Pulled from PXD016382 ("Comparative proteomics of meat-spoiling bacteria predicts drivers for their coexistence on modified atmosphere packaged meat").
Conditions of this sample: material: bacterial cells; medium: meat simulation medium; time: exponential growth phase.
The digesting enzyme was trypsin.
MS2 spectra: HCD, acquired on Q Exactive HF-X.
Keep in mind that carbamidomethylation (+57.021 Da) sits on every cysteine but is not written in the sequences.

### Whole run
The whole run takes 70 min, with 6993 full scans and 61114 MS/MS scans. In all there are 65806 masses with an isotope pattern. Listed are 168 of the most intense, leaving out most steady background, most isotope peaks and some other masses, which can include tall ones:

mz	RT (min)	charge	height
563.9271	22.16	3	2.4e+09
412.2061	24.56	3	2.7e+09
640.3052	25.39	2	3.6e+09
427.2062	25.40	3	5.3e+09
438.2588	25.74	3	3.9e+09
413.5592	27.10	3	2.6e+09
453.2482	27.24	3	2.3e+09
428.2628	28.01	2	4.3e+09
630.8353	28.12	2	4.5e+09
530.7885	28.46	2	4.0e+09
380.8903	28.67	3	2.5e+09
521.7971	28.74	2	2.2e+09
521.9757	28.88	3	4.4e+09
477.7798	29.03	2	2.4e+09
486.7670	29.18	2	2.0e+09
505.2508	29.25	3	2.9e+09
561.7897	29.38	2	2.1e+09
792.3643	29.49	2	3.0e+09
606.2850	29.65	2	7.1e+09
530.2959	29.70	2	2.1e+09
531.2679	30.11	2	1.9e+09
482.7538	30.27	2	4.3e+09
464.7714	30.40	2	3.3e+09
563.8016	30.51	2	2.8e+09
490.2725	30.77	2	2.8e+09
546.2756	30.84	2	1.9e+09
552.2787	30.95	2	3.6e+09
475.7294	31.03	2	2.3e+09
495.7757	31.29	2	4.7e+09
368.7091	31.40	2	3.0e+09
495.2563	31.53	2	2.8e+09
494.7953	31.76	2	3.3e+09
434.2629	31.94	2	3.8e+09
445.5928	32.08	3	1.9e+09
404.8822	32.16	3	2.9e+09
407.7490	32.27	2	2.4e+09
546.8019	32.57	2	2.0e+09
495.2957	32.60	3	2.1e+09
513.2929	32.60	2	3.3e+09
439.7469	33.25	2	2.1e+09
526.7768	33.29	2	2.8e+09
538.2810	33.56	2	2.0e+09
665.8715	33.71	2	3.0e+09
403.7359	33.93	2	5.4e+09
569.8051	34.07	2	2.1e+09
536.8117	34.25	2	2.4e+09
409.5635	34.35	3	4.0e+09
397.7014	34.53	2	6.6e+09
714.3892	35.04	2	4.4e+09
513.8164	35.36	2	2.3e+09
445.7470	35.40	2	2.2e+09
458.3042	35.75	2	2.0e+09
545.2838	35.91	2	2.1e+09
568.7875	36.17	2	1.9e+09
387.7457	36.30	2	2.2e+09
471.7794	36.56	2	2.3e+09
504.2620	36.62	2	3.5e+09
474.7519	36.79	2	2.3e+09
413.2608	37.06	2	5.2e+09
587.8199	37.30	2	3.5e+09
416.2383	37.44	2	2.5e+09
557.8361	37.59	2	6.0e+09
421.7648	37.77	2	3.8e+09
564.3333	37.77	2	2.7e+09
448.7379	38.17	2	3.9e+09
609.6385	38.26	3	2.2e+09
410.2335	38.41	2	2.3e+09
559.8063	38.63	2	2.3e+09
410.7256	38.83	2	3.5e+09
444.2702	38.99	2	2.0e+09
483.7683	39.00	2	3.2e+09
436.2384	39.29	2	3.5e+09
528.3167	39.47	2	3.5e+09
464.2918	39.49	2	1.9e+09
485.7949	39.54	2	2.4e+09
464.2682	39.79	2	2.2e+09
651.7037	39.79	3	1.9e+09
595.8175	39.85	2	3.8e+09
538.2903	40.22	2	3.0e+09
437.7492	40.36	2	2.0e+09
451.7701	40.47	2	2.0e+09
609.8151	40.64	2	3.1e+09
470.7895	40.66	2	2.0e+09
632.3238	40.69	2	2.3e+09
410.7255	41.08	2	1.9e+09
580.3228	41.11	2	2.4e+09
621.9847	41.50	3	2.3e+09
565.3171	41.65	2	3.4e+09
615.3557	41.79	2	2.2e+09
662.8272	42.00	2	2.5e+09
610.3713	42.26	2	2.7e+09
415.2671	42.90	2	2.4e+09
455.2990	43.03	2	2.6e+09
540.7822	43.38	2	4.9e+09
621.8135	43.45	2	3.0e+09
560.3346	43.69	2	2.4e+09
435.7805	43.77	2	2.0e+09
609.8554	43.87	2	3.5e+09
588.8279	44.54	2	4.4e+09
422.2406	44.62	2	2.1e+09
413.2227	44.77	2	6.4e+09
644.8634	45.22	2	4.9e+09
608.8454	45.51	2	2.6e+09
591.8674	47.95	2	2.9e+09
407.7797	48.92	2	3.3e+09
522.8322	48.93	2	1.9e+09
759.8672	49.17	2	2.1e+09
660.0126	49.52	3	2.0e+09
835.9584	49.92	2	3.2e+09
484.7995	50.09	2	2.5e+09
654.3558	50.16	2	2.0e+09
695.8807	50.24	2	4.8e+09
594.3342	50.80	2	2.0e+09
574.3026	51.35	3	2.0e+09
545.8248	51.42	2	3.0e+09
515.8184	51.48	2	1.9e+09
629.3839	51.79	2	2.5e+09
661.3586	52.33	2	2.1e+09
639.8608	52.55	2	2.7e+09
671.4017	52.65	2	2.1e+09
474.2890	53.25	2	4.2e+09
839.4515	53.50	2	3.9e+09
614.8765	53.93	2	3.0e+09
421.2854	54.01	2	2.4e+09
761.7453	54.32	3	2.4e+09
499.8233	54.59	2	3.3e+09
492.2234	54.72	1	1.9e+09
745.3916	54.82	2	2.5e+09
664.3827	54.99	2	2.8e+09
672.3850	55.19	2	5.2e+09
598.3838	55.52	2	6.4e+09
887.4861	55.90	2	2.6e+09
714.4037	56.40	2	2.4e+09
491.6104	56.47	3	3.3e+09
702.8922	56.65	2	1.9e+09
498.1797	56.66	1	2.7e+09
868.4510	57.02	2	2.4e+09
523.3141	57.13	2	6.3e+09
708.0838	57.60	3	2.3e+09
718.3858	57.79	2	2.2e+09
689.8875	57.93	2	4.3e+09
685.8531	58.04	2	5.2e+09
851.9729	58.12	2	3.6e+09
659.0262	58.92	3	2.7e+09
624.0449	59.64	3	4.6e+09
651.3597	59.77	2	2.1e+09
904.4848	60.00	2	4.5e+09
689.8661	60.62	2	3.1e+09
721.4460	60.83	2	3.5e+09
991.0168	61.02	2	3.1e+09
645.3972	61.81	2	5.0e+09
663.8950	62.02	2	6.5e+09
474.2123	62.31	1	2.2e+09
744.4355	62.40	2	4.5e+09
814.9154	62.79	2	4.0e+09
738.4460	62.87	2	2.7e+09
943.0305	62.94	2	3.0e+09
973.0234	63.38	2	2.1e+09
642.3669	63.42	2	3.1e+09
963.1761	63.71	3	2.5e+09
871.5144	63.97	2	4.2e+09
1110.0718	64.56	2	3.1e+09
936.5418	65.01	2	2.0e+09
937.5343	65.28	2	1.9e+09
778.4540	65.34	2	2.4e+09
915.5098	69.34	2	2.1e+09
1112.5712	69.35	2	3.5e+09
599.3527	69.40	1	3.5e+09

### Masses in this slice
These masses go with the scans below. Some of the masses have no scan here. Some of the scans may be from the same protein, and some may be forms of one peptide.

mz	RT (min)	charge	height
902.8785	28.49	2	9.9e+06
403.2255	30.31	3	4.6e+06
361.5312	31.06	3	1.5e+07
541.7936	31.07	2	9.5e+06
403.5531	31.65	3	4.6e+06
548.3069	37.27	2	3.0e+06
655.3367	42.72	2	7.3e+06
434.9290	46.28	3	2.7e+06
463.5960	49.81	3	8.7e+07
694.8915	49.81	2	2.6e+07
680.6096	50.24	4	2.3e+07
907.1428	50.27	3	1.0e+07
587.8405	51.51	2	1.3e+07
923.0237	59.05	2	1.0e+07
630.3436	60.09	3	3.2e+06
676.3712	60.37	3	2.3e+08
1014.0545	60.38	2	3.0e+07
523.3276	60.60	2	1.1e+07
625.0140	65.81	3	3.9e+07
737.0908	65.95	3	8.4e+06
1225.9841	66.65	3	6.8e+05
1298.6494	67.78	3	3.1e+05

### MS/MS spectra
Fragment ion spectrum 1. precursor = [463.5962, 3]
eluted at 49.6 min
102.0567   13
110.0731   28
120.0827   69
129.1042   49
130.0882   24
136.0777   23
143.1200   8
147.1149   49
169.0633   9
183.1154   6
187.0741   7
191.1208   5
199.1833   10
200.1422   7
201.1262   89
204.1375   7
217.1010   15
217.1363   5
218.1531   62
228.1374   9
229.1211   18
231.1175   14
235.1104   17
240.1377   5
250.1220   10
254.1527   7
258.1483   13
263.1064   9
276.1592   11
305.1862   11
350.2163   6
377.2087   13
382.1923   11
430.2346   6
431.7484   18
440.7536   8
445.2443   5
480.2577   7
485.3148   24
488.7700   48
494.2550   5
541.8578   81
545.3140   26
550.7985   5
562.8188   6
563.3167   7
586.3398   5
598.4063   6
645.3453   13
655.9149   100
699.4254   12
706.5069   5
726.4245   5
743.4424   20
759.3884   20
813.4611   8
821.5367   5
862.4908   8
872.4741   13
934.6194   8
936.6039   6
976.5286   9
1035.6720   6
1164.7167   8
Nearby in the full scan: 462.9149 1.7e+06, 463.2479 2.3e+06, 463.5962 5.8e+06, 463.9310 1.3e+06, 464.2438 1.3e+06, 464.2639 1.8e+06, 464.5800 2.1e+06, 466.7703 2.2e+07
Marked peaks: y1+ +K 147.1149; y2+ +A 218.1531; y4+ +PD 430.2346; y5+ +R 586.3398; y6+ +L 699.4254; y6++ 350.2163; y7+ +Y 862.4908; y7++ 431.7484; y8+ +N 976.5286; y8++ 488.7700; y9++ +L 545.3140; b2+ +EG 187.0741; y1-H2O+ 129.1042; y1-NH3+ 130.0882; y2-H2O+ 200.1422; y2-NH3+ 201.1262; y8-NH3++ 480.2577; b2-H2O+ 169.0633; a1+ 102.0567; Y immonium 136.0777
Call: EGLLNYLRPDAK [99%]
Protein: S-adenosylmethionine synthase (metK, A0AAW8RH45)

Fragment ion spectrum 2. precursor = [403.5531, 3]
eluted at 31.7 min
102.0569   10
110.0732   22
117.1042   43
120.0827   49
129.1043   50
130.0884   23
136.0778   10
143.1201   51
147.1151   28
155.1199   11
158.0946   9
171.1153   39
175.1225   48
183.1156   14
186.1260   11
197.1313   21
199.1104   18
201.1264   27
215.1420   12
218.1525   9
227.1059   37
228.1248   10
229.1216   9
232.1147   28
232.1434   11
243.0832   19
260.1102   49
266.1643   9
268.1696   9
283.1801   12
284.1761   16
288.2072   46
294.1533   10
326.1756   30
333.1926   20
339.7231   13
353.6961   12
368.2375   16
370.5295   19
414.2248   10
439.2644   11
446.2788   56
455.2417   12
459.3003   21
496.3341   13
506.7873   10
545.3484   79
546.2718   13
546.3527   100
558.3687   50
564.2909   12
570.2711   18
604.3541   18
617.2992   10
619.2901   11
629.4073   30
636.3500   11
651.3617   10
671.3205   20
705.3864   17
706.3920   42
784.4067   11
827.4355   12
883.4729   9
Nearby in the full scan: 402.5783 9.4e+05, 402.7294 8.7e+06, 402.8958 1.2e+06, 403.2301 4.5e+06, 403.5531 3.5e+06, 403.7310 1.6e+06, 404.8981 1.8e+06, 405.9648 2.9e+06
Marked peaks: y1+ +K 147.1151; y2+ +H 284.1761; y4+ +GN 455.2417; y4++ 228.1248; y5+ +N(+0.98) 570.2711; y6+ +T 671.3205; y7+ +L 784.4067; y8+ +V 883.4729; y10+++ +PE 370.5295; b2+ +VP 197.1313; b3+ +E 326.1756; y1-H2O+ 129.1043; y1-NH3+ 130.0884; y2-H2O+ 266.1643; E immonium 102.0569; H immonium 110.0732
Call: VPEVLTN(+0.98)GNHK [99%]
Protein: tRNA (guanine-N(1)-)-methyltransferase (trmD, A0A7Z8CY75)

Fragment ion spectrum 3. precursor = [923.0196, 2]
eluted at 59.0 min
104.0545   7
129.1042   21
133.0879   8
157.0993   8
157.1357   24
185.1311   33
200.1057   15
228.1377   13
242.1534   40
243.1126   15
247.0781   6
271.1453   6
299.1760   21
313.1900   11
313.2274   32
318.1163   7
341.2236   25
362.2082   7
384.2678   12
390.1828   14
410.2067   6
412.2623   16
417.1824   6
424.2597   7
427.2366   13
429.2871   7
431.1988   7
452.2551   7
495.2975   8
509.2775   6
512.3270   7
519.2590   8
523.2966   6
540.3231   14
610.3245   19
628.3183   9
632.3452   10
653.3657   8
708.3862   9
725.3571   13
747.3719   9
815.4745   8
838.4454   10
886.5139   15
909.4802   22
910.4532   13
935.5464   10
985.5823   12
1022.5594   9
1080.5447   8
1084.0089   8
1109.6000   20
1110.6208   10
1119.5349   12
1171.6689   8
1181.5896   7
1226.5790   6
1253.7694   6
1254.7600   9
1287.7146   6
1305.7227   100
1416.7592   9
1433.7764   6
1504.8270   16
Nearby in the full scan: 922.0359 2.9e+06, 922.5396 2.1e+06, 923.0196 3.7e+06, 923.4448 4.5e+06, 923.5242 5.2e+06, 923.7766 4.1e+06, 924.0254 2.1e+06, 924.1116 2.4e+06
Marked peaks: y4+ 362.2082; y5+ +F 509.2775; y6+ +T 610.3245; y7+ +D 725.3571; y8+ +I 838.4454; y9+ +A 909.4802; y10+ +I 1022.5594; y11+ +S 1109.6000; y13+ +PV 1305.7227; y13++ 653.3657; y14+ +Q 1433.7764; y15+ +A 1504.8270; b2+ +AI 185.1311; b3+ +G 242.1534; b4+ +V 341.2236; b5+ +A 412.2623; b6+ +Q 540.3231; y1-H2O+ 129.1042; y13-H2O+ 1287.7146; y14-NH3+ 1416.7592; y14-H2O++ 708.3862; b6-NH3+ 523.2966; a2+ 157.1357; a4+ 313.2274; a5+ 384.2678; a6+ 512.3270; internal GV 157.0993; internal AQ 200.1057; internal GVA 228.1377; internal VAQ 299.1760
Call: AIGVAQPVSIAIDTFGTGK [99%]
Protein: S-adenosylmethionine synthase (metK, A0AAW8RH45)

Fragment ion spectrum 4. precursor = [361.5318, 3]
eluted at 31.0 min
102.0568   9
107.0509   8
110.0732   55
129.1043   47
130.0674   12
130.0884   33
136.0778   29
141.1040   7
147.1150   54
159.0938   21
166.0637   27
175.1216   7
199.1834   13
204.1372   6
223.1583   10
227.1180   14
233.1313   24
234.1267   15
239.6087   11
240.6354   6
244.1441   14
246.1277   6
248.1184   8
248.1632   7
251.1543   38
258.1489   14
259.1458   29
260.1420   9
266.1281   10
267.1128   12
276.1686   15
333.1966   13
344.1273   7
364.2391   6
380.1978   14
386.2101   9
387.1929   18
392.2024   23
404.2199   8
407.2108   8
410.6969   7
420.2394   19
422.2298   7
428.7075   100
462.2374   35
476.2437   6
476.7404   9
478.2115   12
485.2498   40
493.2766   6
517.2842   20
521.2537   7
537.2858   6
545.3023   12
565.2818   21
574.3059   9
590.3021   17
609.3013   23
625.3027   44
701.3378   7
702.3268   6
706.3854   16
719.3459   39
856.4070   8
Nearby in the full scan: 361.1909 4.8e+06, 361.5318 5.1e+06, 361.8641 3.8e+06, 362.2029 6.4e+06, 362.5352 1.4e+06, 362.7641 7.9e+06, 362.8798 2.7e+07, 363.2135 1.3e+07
Marked peaks: y1+ +K 147.1150; y3+ +QE 404.2199; y4+ +W 590.3021; y5+ +E 719.3459; y6+ +H 856.4070; y6++ 428.7075; y7++ +I 485.2498; b3+ +LIH 364.2391; y1-H2O+ 129.1043; y1-NH3+ 130.0884; y2-H2O+ 258.1489; y2-NH3++ 130.0674; y3-H2O+ 386.2101; y3-NH3+ 387.1929; y5-H2O+ 701.3378; y7-H2O++ 476.2437; y7-NH3++ 476.7404; a2+ 199.1834; internal IH-CO 223.1583; internal IH 251.1543; internal HE 267.1128; internal IHE 380.1978; E immonium 102.0568; H immonium 110.0732; W immonium 159.0938
Call: LIHEWQEK [99%]
Protein: tRNA (guanine-N(1)-)-methyltransferase (trmD, A0A7Z8CY75)
Further peaks fit a co-eluting peptide: SRYTGPSWK (3+, m/z 361.19): b2+ 244.1441; y2+ 333.1966; b3+ 407.2108; y4+ 517.2842; b5+ 565.2818; y5+ 574.3059

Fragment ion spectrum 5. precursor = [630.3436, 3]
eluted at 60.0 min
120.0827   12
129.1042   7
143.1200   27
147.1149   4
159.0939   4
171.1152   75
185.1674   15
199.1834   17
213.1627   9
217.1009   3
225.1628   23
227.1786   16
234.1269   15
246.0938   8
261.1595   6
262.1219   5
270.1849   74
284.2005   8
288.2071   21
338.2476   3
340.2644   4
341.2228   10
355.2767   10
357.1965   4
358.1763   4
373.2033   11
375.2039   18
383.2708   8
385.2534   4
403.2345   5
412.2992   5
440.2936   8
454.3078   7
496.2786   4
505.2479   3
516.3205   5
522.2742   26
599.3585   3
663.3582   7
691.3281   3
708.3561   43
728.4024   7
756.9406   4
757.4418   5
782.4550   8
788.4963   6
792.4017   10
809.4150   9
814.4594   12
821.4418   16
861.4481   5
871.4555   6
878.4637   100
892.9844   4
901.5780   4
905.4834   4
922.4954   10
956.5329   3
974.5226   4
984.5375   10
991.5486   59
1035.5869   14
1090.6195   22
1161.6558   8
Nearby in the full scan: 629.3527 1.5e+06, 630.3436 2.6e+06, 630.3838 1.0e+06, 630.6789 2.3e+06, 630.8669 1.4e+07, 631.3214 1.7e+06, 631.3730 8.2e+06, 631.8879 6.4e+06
Marked peaks: y2+ +LR 288.2071; y3+ +D 403.2345; y4+ +L 516.3205; y5+ +M(+15.99) 663.3582; y6+ +E 792.4017; y7+ +I 905.4834; y13++ 756.9406; y14++ +D 814.4594; b2+ +NF 262.1219; b8+ 871.4555; b9+ +I 984.5375; y5-CH4SO+ 599.3585; y6-CH4SO+ 728.4024; y14-CH4SO++ 782.4550; a2+ 234.1269; F immonium 120.0827; y13++ iso1 757.4418
Call: NFDLRPAGIIEM(+15.99)LDLR [90%]
Protein: S-adenosylmethionine synthase (metK, A0AAW8RH45)

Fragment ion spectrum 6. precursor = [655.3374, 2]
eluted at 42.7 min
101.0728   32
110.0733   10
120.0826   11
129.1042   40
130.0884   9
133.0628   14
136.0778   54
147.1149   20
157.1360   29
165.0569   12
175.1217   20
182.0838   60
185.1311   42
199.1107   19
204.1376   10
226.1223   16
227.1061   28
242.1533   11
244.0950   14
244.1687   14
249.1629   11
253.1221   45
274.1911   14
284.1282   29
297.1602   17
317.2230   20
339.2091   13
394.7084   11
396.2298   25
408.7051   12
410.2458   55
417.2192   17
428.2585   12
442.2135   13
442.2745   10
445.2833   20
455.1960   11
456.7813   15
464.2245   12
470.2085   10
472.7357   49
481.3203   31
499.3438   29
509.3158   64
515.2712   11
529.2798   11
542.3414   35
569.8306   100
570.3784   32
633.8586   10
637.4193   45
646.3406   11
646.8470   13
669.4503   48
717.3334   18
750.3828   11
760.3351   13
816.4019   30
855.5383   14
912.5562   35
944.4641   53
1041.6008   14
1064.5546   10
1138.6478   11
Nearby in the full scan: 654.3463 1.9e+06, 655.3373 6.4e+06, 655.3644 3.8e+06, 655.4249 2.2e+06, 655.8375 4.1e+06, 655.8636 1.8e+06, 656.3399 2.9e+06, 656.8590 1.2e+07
Marked peaks: y1+ +Y 182.0838; y2+ +A 253.1221; b2+ +LA 185.1311; b4+ +DK 428.2585; b6+ +CE 717.3334; b7+ +V 816.4019; b7++ 408.7051; b8+ +Q 944.4641; b8++ 472.7357; b9++ +L 529.2798; b4-H2O+ 410.2458; b8-NH3++ 464.2245; a2+ 157.1360; Q immonium 101.0728; Y immonium 136.0778
Call: LADKCEVQLAY [99%]
Protein: S-adenosylmethionine synthase (metK, A0AAW8RH45)

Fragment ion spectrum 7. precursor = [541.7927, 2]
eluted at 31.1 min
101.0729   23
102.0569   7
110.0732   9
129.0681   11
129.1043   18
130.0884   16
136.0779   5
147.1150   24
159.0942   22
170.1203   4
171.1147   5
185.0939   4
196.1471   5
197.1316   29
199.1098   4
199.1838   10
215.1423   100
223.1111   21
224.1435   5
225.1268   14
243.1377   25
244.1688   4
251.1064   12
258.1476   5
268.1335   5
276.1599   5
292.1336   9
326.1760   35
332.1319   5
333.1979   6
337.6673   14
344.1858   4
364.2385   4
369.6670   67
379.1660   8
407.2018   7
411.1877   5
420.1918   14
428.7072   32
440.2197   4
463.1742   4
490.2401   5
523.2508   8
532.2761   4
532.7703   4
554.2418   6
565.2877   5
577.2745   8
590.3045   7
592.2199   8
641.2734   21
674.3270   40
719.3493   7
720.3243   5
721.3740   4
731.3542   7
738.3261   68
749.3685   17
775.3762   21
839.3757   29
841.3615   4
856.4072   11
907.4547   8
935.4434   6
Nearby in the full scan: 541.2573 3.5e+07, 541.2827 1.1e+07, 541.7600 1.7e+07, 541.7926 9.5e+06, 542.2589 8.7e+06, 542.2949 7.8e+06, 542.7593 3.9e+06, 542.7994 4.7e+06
Same neutral mass as scan 4, in a different charge state and at about the same time. Shared peaks include scan 4's b3+, y1+, y4+, y5+, y6+ and y6++.
Marked peaks: y1+ +K 147.1150; y2+ +E 276.1599; y4+ +WQ 590.3045; y5+ +E 719.3493; y6+ +H 856.4072; y6++ 428.7072; b3+ +LIH 364.2385; y1-H2O+ 129.1043; y1-NH3+ 130.0884; y2-H2O+ 258.1476; y6-NH3+ 839.3757; y6-NH3++ 420.1918; a2+ 199.1838; Q immonium 101.0729; E immonium 102.0569; H immonium 110.0732; W immonium 159.0942
Call: LIHEWQEK [99%]
Protein: tRNA (guanine-N(1)-)-methyltransferase (trmD, A0A7Z8CY75)
Further peaks fit a co-eluting peptide: EITPSM(+15.99)MEK (2+, m/z 541.26): b2+ 243.1377; b3+ 344.1858; y3+ 407.2018; y4+ 554.2418; y5+ 641.2734; y6+ 738.3261

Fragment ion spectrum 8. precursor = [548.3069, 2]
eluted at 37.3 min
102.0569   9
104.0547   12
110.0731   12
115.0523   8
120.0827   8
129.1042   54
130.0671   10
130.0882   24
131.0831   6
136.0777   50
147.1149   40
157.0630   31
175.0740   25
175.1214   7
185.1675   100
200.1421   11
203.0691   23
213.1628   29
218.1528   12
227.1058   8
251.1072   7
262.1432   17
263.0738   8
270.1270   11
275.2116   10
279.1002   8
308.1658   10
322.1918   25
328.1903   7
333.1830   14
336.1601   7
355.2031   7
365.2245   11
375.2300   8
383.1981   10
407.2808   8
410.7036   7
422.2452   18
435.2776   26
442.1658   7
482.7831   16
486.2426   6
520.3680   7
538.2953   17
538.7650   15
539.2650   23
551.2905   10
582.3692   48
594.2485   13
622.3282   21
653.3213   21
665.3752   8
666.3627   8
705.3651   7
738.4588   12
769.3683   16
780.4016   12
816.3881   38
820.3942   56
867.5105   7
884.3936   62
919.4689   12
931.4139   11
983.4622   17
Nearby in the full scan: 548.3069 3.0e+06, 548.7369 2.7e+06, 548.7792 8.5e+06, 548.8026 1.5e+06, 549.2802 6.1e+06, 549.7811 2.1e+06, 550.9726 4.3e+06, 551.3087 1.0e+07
Marked peaks: y1+ +K 147.1149; y2+ +A 218.1528; y6+ 582.3692; y8+ +GV 738.4588; y9+ +E 867.5105; y10++ +P 482.7831; y1-H2O+ 129.1042; y1-NH3+ 130.0882; y2-H2O+ 200.1421; E immonium 102.0569; M immonium 104.0547
Call: MPEGVPPAVAK [90%]
Protein: Permease IIC component (MX635_03810, A0AAW8RBA6)
Further peaks fit a co-eluting peptide: IVDM(+15.99)AEGFAK (2+, m/z 548.78): b2+ 213.1628; b3+ 328.1903; y3+ 365.2245; y4+ 422.2452; y5+ 551.2905; y6+ 622.3282; y7+ 769.3683; y8+ 884.3936; y9+ 983.4622

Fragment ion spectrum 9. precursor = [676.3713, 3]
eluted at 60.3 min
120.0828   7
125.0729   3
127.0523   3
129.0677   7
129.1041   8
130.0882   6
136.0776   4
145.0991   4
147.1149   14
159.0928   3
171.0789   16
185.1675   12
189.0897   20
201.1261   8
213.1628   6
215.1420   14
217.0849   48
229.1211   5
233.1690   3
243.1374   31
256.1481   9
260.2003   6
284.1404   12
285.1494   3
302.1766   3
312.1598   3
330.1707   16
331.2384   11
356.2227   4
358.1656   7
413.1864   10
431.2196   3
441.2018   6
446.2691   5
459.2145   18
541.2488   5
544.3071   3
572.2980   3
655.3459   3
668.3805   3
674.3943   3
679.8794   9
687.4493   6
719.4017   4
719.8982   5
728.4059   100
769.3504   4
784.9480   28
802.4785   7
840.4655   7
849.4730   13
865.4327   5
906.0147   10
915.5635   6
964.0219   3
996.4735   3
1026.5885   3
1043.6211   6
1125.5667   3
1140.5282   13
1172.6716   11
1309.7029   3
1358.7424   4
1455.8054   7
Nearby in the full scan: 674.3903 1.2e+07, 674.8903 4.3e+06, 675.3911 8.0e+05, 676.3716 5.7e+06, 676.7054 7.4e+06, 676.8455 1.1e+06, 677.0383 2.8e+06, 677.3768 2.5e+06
Marked peaks: y1+ +K 147.1149; y2+ +L 260.2003; y3+ +A 331.2384; y4+ +D 446.2691; y6+ +KI 687.4493; y7+ +D 802.4785; y8+ +L 915.5635; y9+ +Q 1043.6211; y10+ +E 1172.6716; y11+ +W 1358.7424; y11++ 679.8794; y12+ +P 1455.8054; y12++ 728.4059; y13++ +L 784.9480; y14++ +E 849.4730; y15++ +I 906.0147; b2+ +TD 217.0849; b3+ +I 330.1707; b4+ +E 459.2145; b5+ +L 572.2980; y1-H2O+ 129.1041; y1-NH3+ 130.0882; y9-NH3+ 1026.5885; y12-H2O++ 719.4017; y12-NH3++ 719.8982; y14-H2O++ 840.4655; b3-H2O+ 312.1598; b4-H2O+ 441.2018; a2+ 189.0897; a3+ 302.1766; a4+ 431.2196; a5+ 544.3071; internal DI-CO 201.1261; internal IE-CO 215.1420; internal DI 229.1211; internal IE 243.1374; internal IEL 356.2227; internal DIE 358.1656; internal PWE 413.1864; internal PWEQ 541.2488; W immonium 159.0928
Call: TDIELPWEQLDKIDALK [99%]
Protein: S-adenosylmethionine synthase (metK, A0AAW8RH45)

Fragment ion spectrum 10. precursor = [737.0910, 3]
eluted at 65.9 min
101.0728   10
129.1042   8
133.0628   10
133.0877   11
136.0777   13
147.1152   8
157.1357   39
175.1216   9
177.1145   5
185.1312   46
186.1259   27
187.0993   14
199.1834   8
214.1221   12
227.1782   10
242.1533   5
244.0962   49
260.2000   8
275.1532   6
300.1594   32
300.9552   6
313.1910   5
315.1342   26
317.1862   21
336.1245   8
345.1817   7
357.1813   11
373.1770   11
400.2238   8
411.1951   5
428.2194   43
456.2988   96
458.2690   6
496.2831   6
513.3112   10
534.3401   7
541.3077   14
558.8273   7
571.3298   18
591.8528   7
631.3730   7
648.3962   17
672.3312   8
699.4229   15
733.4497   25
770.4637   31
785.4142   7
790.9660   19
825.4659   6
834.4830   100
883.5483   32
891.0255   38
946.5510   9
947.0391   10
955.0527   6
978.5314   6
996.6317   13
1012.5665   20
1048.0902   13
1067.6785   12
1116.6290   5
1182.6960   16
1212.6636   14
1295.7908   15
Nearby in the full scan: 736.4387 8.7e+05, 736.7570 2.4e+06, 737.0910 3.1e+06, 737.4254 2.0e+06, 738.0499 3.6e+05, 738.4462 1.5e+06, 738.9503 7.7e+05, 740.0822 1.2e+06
Marked peaks: y1+ +R 175.1216; y4+ +PLA 456.2988; y5+ +D 571.3298; y6+ +K 699.4229; y7+ +A 770.4637; y8+ +L 883.5483; y9+ +I 996.6317; y10+ +A 1067.6785; y10++ 534.3401; y11+ +D 1182.6960; y11++ 591.8528; y12+ +L 1295.7908; y12++ 648.3962; y14++ +GI 733.4497; y15++ +D 790.9660; y16++ +S 834.4830; y17++ +I 891.0255; y18++ +Q 955.0527; y19++ +D 1012.5665; y20++ +A 1048.0902; b2+ +IA 185.1312; b3+ +D 300.1594; b4+ +Q 428.2194; b5+ +I 541.3077; y18-NH3++ 946.5510; b4-NH3+ 411.1951; a2+ 157.1357; a4+ 400.2238; a5+ 513.3112; internal IL-CO 199.1834; internal IL 227.1782; internal QI 242.1533; internal DQ 244.0962; internal ADQ 315.1342; internal DQI 357.1813; internal ISDG 373.1770; Q immonium 101.0728
Call: IADQISDGILDAILAKDPLAR with an M+1 precursor [99%]
Protein: S-adenosylmethionine synthase (metK, A0AAW8RH45)

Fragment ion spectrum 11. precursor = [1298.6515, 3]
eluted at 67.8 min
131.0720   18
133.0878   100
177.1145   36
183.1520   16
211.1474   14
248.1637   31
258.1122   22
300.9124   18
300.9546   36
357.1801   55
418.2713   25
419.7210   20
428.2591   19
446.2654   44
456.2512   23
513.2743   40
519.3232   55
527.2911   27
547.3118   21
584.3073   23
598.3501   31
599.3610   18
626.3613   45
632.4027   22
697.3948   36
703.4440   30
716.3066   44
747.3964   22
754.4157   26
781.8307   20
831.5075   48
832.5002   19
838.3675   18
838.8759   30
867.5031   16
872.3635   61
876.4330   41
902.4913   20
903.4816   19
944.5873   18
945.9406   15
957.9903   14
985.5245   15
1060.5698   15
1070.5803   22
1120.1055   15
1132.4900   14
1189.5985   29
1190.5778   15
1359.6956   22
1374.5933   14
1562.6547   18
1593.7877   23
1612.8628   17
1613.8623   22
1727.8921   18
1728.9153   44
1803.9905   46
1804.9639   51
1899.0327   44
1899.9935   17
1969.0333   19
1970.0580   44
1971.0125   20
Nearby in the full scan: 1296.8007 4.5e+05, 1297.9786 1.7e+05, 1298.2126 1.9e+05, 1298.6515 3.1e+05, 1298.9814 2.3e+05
Marked peaks: y2+ +TK 248.1637; y4+ +PT 446.2654; y5+ +T 547.3118; y7+ +AE 747.3964; y8+ +E 876.4330; y10+ +AI 1060.5698; y11+ +E 1189.5985; y13+ +GI 1359.6956; y15+ +FS 1593.7877; y17+ +PI 1803.9905; y17++ 902.4913; b7+ 872.3635; b9+ +PY 1132.4900; b13+ 1374.5933; b14++ +G 716.3066; b15+ +M 1562.6547; b15++ 781.8307; b16++ +L 838.3675; y4-H2O+ 428.2591; y18-NH3++ 957.9903; b16++ iso1 838.8759
Call: HQNVDDYPYGGGAGMLLTAQPIFSGIEAIEAETPTTK with an M+2 precursor [90%]
Protein: tRNA (guanine-N(1)-)-methyltransferase (trmD, A0A7Z8CY75)

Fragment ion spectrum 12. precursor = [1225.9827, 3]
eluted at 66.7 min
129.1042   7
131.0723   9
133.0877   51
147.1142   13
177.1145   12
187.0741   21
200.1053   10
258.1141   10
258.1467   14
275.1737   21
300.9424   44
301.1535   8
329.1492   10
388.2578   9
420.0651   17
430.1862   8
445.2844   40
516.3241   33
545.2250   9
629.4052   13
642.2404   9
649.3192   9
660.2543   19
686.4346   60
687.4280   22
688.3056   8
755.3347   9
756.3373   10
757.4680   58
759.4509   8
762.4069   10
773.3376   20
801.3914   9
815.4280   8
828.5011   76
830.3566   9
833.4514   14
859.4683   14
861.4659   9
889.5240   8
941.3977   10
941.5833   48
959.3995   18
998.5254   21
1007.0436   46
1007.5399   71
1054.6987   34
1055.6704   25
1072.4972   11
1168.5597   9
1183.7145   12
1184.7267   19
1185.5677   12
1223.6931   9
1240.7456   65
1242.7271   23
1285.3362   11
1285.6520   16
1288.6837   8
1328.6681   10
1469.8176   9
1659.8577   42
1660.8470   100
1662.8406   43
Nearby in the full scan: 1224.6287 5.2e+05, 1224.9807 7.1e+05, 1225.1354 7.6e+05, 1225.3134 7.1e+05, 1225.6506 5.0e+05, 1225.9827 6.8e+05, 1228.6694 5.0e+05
Marked peaks: none
Call: unidentified

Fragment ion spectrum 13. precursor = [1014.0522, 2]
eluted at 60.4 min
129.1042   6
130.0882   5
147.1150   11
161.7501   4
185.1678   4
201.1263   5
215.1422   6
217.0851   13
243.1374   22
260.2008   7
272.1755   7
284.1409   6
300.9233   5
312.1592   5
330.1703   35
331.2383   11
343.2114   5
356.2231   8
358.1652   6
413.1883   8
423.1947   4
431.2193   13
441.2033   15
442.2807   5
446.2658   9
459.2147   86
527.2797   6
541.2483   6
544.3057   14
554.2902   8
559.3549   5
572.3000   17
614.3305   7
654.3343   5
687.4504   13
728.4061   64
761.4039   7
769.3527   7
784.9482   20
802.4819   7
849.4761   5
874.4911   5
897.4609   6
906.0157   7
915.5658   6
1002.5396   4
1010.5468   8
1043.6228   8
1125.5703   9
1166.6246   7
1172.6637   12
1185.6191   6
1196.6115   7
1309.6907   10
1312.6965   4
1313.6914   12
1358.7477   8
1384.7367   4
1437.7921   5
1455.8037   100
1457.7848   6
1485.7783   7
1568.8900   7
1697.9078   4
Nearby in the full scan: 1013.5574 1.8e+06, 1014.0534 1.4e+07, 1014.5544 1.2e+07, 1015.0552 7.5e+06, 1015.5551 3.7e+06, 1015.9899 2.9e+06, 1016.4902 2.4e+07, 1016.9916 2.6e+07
Same neutral mass as scan 9, in a different charge state and at about the same time. Shared peaks include scan 9's y9+, y10+, y11+, y12+, y12++, y13++, y14++ and y15++.
Marked peaks: y1+ +K 147.1150; y2+ +L 260.2008; y3+ +A 331.2383; y4+ +D 446.2658; y5+ +I 559.3549; y6+ +K 687.4504; y7+ +D 802.4819; y8+ +L 915.5658; y9+ +Q 1043.6228; y10+ +E 1172.6637; y11+ +W 1358.7477; y12+ +P 1455.8037; y12++ 728.4061; y13+ +L 1568.8900; y13++ 784.9482; y14++ +E 849.4761; y15++ +I 906.0157; b2+ +TD 217.0851; b3+ +I 330.1703; b4+ +E 459.2147; b5+ +L 572.3000; y1-H2O+ 129.1042; y1-NH3+ 130.0882; y12-H2O+ 1437.7921; b3-H2O+ 312.1592; b4-H2O+ 441.2033; b5-H2O+ 554.2902; a4+ 431.2193; a5+ 544.3057; internal IE-CO 215.1422; internal IE 243.1374; internal PW 284.1409; internal IEL 356.2231; internal DIE 358.1652; internal PWE 413.1883; internal PWEQ 541.2483; internal PWEQL 654.3343
Call: TDIELPWEQLDKIDALK [99%]
Protein: S-adenosylmethionine synthase (metK, A0AAW8RH45)

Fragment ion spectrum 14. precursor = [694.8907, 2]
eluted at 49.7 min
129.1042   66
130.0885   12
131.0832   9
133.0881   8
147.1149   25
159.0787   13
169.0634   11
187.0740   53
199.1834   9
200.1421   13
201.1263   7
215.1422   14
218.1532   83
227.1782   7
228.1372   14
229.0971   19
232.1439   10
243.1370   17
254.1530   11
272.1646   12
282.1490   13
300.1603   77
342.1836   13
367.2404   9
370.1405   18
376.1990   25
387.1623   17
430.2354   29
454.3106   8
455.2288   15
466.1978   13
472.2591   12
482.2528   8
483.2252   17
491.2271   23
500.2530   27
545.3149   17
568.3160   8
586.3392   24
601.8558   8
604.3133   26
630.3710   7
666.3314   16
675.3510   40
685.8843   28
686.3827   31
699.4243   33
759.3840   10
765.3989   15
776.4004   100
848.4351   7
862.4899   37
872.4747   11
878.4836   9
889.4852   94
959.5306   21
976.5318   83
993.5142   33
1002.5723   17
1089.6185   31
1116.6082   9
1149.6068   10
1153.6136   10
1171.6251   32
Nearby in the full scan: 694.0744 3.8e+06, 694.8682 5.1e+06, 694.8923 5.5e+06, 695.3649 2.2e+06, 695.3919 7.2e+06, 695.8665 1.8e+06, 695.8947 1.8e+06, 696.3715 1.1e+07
Same neutral mass as scan 1, in a different charge state and at about the same time. Shared peaks include scan 1's y1+, y2+, y4+, y5+, y6+, y7+, y8+ and y9++.
Marked peaks: y1+ +K 147.1149; y2+ +A 218.1532; y4+ +PD 430.2354; y5+ +R 586.3392; y6+ +L 699.4243; y7+ +Y 862.4899; y8+ +N 976.5318; y9+ +L 1089.6185; y9++ 545.3149; y10++ +L 601.8558; y11++ +G 630.3710; b2+ +EG 187.0740; b3+ +L 300.1603; b10+ 1171.6251; y1-H2O+ 129.1042; y1-NH3+ 130.0885; y2-H2O+ 200.1421; y2-NH3+ 201.1263; b2-H2O+ 169.0634; b3-H2O+ 282.1490; b10-H2O+ 1153.6136; a2+ 159.0787; a3+ 272.1646; precursor-H2O++ 685.8843; precursor-NH3++ 686.3827; internal LL-CO 199.1834; internal LL 227.1782; internal LN 228.1372
Call: EGLLNYLRPDAK [99%]
Protein: S-adenosylmethionine synthase (metK, A0AAW8RH45)

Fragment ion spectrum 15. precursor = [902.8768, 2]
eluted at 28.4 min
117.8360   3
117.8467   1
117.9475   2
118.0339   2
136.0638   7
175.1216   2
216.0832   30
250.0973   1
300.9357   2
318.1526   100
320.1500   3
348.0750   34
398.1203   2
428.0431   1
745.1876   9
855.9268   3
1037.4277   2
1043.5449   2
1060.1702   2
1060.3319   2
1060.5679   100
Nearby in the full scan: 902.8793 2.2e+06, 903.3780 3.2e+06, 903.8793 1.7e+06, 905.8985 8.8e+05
Marked peaks: none
Call: no peptide assigned

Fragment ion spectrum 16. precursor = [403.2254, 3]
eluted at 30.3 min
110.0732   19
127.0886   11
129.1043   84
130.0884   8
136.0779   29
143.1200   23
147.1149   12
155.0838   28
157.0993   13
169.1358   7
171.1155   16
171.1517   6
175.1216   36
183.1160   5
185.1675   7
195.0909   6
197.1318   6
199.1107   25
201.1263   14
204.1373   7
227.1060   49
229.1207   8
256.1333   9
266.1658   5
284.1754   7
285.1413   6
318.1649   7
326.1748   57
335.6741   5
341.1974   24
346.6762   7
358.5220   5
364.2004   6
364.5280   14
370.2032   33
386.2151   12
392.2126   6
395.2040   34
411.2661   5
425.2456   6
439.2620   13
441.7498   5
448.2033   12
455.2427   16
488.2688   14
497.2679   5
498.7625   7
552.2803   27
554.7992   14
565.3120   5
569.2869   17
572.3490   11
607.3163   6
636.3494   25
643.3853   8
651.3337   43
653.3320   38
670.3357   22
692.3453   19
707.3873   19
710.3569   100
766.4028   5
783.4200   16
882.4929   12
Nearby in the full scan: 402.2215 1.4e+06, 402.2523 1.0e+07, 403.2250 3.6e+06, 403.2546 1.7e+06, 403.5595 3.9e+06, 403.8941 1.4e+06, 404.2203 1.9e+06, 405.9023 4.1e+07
Compared with scan 2, this peptide measures about 0.98 Da lighter. The peaks in common include scan 2's b2+, b3+, y1+, y2+ and y4+. Moved by the same mass, divided by the ion's charge: scan 2's y5+ to 569.2869, y6+ to 670.3357, y7+ to 783.4200, y8+ to 882.4929, y10+++ to 370.2032.
Marked peaks: y1+ +K 147.1149; y2+ +H 284.1754; y4+ +GN 455.2427; y5+ +N 569.2869; y6+ +T 670.3357; y6++ 335.6741; y7+ +L 783.4200; y7++ 392.2126; y8+ +V 882.4929; y8++ 441.7498; y10++ +PE 554.7992; y10+++ 370.2032; b2+ +VP 197.1318; b3+ +E 326.1748; b4+ +V 425.2456; y1-H2O+ 129.1043; y1-NH3+ 130.0884; y2-H2O+ 266.1658; y9-H2O++ 497.2679; a2+ 169.1358; internal PEVL 439.2620; H immonium 110.0732
Call: VPEVLTNGNHK [99%]
Protein: tRNA (guanine-N(1)-)-methyltransferase (trmD, A0A7Z8CY75)

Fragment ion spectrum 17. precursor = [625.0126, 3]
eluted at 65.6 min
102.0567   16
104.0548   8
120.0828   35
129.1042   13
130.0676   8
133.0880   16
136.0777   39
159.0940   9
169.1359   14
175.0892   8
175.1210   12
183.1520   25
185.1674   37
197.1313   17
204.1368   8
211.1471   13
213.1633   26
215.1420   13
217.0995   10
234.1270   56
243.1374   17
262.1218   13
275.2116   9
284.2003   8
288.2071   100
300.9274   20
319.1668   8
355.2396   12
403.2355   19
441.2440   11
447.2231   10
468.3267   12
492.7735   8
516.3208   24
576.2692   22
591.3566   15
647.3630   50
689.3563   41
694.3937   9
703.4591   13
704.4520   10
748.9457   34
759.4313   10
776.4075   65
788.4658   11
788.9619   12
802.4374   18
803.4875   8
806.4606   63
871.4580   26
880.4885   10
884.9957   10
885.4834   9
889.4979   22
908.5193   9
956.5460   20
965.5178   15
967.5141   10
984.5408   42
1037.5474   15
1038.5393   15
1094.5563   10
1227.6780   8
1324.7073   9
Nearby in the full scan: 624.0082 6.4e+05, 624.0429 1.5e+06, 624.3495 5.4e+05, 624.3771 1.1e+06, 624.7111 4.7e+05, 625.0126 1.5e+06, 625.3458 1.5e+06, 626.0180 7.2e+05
Against scan 5, the neutral mass is about 15.99 Da lighter. The peaks in common include scan 5's b2+, b8+, b9+, y2+, y3+ and y4+. Shifted by that mass, divided by the ion's charge: that scan's y5+ to 647.3630, y6+ to 776.4075, y7+ to 889.4979, y13++ to 748.9457, y14++ to 806.4606.
Marked peaks: y1+ +R 175.1210; y2+ +L 288.2071; y3+ +D 403.2355; y4+ +L 516.3208; y5+ +M 647.3630; y6+ +E 776.4075; y7+ +I 889.4979; y13++ 748.9457; y14++ +D 806.4606; b2+ +NF 262.1218; b8+ 871.4580; b9+ +I 984.5408; b9++ 492.7735; b9-NH3+ 967.5141; a2+ 234.1270; a9+ 956.5460; internal IE-CO 215.1420; internal IE 243.1374; internal GII 284.2003; internal AGII 355.2396; E immonium 102.0567; M immonium 104.0548; F immonium 120.0828
Call: NFDLRPAGIIEMLDLR [99%]
Protein: S-adenosylmethionine synthase (metK, A0AAW8RH45)

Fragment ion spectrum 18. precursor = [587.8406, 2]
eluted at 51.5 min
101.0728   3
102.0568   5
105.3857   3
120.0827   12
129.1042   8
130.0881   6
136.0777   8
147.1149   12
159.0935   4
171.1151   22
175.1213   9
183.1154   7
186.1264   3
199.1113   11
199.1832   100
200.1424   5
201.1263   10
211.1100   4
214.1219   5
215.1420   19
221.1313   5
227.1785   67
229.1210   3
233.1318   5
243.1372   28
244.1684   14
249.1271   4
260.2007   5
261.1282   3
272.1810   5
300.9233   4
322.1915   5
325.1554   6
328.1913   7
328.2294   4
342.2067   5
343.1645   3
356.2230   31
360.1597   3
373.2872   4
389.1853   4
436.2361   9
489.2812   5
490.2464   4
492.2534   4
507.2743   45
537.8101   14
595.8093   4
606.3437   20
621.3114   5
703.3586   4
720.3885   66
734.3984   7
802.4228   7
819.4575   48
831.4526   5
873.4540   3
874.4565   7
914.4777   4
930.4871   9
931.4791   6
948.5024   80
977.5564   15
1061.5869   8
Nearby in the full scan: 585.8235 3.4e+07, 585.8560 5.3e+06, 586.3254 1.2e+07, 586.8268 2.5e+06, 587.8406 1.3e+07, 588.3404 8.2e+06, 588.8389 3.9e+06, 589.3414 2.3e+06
Marked peaks: y1+ +R 175.1213; y2+ +F 322.1915; y3+ +N 436.2361; y4+ +A 507.2743; y5+ +V 606.3437; y6+ +N 720.3885; y7+ +V 819.4575; y8+ +E 948.5024; y9+ +L 1061.5869; b2+ +LL 227.1785; b3+ +E 356.2230; y4-NH3+ 490.2464; y6-NH3+ 703.3586; y8-H2O+ 930.4871; y8-NH3+ 931.4791; a2+ 199.1832; a3+ 328.2294; internal VA 171.1151; internal VN-CO 186.1264; internal EV-CO 201.1263; internal EV-H2O 211.1100; internal VN 214.1219; internal LE-CO 215.1420; internal EV 229.1210; internal LE 243.1372; internal EVN-H2O 325.1554; internal LEV 342.2067; internal EVN 343.1645; E immonium 102.0568; F immonium 120.0827
Call: LLEVNVANFR [99%]
Protein: tRNA (guanine-N(1)-)-methyltransferase (trmD, A0A7Z8CY75)

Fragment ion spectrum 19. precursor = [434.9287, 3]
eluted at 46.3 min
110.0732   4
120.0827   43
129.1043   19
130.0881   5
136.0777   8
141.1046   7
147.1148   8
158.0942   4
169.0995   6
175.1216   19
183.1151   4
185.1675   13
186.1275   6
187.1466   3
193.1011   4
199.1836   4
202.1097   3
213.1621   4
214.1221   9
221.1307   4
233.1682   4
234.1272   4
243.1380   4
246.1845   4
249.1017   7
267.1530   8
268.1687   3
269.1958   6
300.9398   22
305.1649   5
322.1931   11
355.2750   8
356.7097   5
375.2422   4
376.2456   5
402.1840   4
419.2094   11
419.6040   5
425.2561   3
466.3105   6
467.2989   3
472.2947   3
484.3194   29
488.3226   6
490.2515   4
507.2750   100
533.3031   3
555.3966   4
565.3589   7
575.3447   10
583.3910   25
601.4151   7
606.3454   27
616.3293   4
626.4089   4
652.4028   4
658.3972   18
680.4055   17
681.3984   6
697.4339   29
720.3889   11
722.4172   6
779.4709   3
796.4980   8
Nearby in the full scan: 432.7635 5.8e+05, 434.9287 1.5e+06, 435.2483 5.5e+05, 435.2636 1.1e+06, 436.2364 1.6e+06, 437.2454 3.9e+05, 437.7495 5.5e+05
Compared with scan 18, this peptide measures about 128.10 Da heavier. Shared peaks include that scan's y1+, y2+, y4+, y5+ and y6+. Moved by the same mass: scan 18's b2+ to 355.2750 (b3+ here), b3+ to 484.3194 (b4+ here).
Marked peaks: y1+ +R 175.1216; y2+ +F 322.1931; y4+ +AN 507.2750; y5+ +V 606.3454; y6+ +N 720.3889; b3+ +KLL 355.2750; b4+ +E 484.3194; b5+ +V 583.3910; b6+ +N 697.4339; b7+ +V 796.4980; y1-NH3+ 158.0942; y2-NH3+ 305.1649; y3-NH3+ 419.2094; y4-NH3+ 490.2515; b4-H2O+ 466.3105; b6-NH3+ 680.4055; b7-NH3+ 779.4709; a5+ 555.3966; internal VN-CO 186.1275; internal VN 214.1221; internal LE 243.1380; F immonium 120.0827
Call: KLLEVNVANFR [99%]
Protein: tRNA (guanine-N(1)-)-methyltransferase (trmD, A0A7Z8CY75)

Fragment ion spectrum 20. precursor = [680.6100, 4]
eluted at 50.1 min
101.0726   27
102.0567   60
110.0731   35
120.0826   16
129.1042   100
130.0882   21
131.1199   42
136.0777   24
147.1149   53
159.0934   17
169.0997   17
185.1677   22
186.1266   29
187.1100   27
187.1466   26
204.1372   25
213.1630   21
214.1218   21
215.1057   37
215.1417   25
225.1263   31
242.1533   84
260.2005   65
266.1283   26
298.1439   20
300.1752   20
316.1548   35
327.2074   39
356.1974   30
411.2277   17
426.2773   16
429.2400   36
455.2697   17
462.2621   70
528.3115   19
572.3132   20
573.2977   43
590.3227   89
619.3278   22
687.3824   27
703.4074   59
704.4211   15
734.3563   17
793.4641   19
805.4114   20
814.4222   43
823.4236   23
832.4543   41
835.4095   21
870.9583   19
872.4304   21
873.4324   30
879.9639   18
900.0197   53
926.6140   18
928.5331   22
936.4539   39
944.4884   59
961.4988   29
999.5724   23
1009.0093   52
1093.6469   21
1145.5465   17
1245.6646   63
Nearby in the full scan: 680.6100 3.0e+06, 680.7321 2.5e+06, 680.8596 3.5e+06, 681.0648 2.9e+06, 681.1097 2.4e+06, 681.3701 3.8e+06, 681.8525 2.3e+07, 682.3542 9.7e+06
Marked peaks: y1+ +K 147.1149; y2+ +I 260.2005; y4+ +SD 462.2621; y5+ +Q 590.3227; y6+ +L 703.4074; y7+ +E 832.4543; y8+ +E 961.4988; b2+ +VD 215.1057; b3+ +T 316.1548; b4+ +I 429.2400; b5+ +V 528.3115; b15++ 823.4236; b16++ +L 879.9639; b17++ +E 944.4884; b18++ +E 1009.0093; y1-H2O+ 129.1042; y1-NH3+ 130.0882; y5-H2O+ 572.3132; y5-NH3+ 573.2977; y15-NH3++ 873.4324; b3-H2O+ 298.1439; b4-H2O+ 411.2277; b15-H2O++ 814.4222; b16-H2O++ 870.9583; a2+ 187.1100; internal IV-CO 185.1677; internal TI-CO 187.1466; internal IV 213.1630; internal TI 215.1417; internal LQ 242.1533; internal QH 266.1283; Q immonium 101.0726; E immonium 102.0567; H immonium 110.0731
Call: VDTIVISTQHHPDTTLEELQSDIK [99%]
Protein: S-adenosylmethionine synthase (metK, A0AAW8RH45)

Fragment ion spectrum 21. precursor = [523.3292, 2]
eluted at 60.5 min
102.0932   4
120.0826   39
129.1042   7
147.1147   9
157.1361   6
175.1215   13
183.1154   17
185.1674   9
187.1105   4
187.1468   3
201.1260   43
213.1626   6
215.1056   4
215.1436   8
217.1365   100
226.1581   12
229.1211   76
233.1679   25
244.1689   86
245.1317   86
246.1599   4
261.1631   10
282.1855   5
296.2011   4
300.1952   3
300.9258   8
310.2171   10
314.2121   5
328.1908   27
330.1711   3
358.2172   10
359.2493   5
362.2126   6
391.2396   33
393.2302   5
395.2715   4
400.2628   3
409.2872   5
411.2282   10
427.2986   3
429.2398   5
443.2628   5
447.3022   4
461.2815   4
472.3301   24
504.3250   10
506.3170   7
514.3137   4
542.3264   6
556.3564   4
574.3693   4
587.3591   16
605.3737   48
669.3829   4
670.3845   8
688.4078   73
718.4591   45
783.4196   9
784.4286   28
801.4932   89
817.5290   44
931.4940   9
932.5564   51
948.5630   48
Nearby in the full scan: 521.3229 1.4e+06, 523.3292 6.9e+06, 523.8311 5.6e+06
Marked peaks: y1+ +K 147.1147; y2+ +P 244.1689; y3+ +F 391.2396; y4+ +L 504.3250; y5+ +T 605.3737; y6+ +L 718.4591; y7+ +V 817.5290; y8+ +D 932.5564; b2+ +ID 229.1211; b3+ +V 328.1908; b5+ +LT 542.3264; y1-H2O+ 129.1042; y2-H2O+ 226.1581; y5-H2O+ 587.3591; y7-H2O++ 400.2628; a2+ 201.1260; a3+ 300.1952; internal VL-CO 185.1674; internal DV-CO 187.1105; internal LT-CO 187.1468; internal VL 213.1626; internal DV 215.1056; internal LT 215.1436; internal LF-CO 233.1679; internal LF 261.1631; internal VLT-H2O 296.2011; internal VLT 314.2121; internal TLF 362.2126; internal VLTL 427.2986; internal DVLT 429.2398; F immonium 120.0826
Call: IDVLTLFPK [90%]
Protein: tRNA (guanine-N(1)-)-methyltransferase (trmD, A0A7Z8CY75)
Further peaks fit a co-eluting peptide: PFITDILAR (2+, m/z 523.31): y1+ 175.1215; b2+ 245.1317; y2+ 246.1599; b3+ 358.2172; y4+ 472.3301; y6+ 688.4078; y7+ 801.4932; y8+ 948.5630

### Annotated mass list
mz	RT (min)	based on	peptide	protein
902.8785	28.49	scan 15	no label	-
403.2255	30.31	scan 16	VPEVLTNGNHK	trmD
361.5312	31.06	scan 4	LIHEWQEK	trmD
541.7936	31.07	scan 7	LIHEWQEK	trmD
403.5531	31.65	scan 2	VPEVLTN(+0.98)GNHK	trmD
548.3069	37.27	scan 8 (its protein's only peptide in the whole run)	MPEGVPPAVAK	Permease IIC component (A0AAW8RBA6) (rests on one peptide)
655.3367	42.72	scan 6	LADKCEVQLAY	metK
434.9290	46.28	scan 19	KLLEVNVANFR	trmD
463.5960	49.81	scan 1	EGLLNYLRPDAK	metK
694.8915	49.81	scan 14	EGLLNYLRPDAK	metK
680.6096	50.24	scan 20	VDTIVISTQHHPDTTLEELQSDIK	metK
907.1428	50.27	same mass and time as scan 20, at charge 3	VDTIVISTQHHPDTTLEELQSDIK	metK
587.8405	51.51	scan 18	LLEVNVANFR	trmD
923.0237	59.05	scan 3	AIGVAQPVSIAIDTFGTGK	metK
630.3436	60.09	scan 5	NFDLRPAGIIEM(+15.99)LDLR	metK
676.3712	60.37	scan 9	TDIELPWEQLDKIDALK	metK
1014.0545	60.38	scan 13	TDIELPWEQLDKIDALK	metK
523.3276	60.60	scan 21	IDVLTLFPK	trmD
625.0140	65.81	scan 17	NFDLRPAGIIEMLDLR	metK
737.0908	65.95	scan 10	IADQISDGILDAILAKDPLAR with an M+1 precursor	metK
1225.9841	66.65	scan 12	no label	-
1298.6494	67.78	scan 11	HQNVDDYPYGGGAGMLLTAQPIFSGIEAIEAETPTTK with an M+2 precursor	trmD

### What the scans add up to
- Scans 1, 3, 5, 6, 9, 10, 13, 14, 17 and 20: 7 peptides of S-adenosylmethionine synthase (metK, A0AAW8RH45). These scans cover residues 20-40, 165-176, 192-215, 302-331, 344-359 and 375-391 of its 396 residues.
- Scans 2, 4, 7, 11, 16, 18, 19 and 21: 6 peptides of tRNA (guanine-N(1)-)-methyltransferase (trmD, A0A7Z8CY75). These scans cover residues 3-11, 29-39, 46-82 and 192-210 of its 245 residues.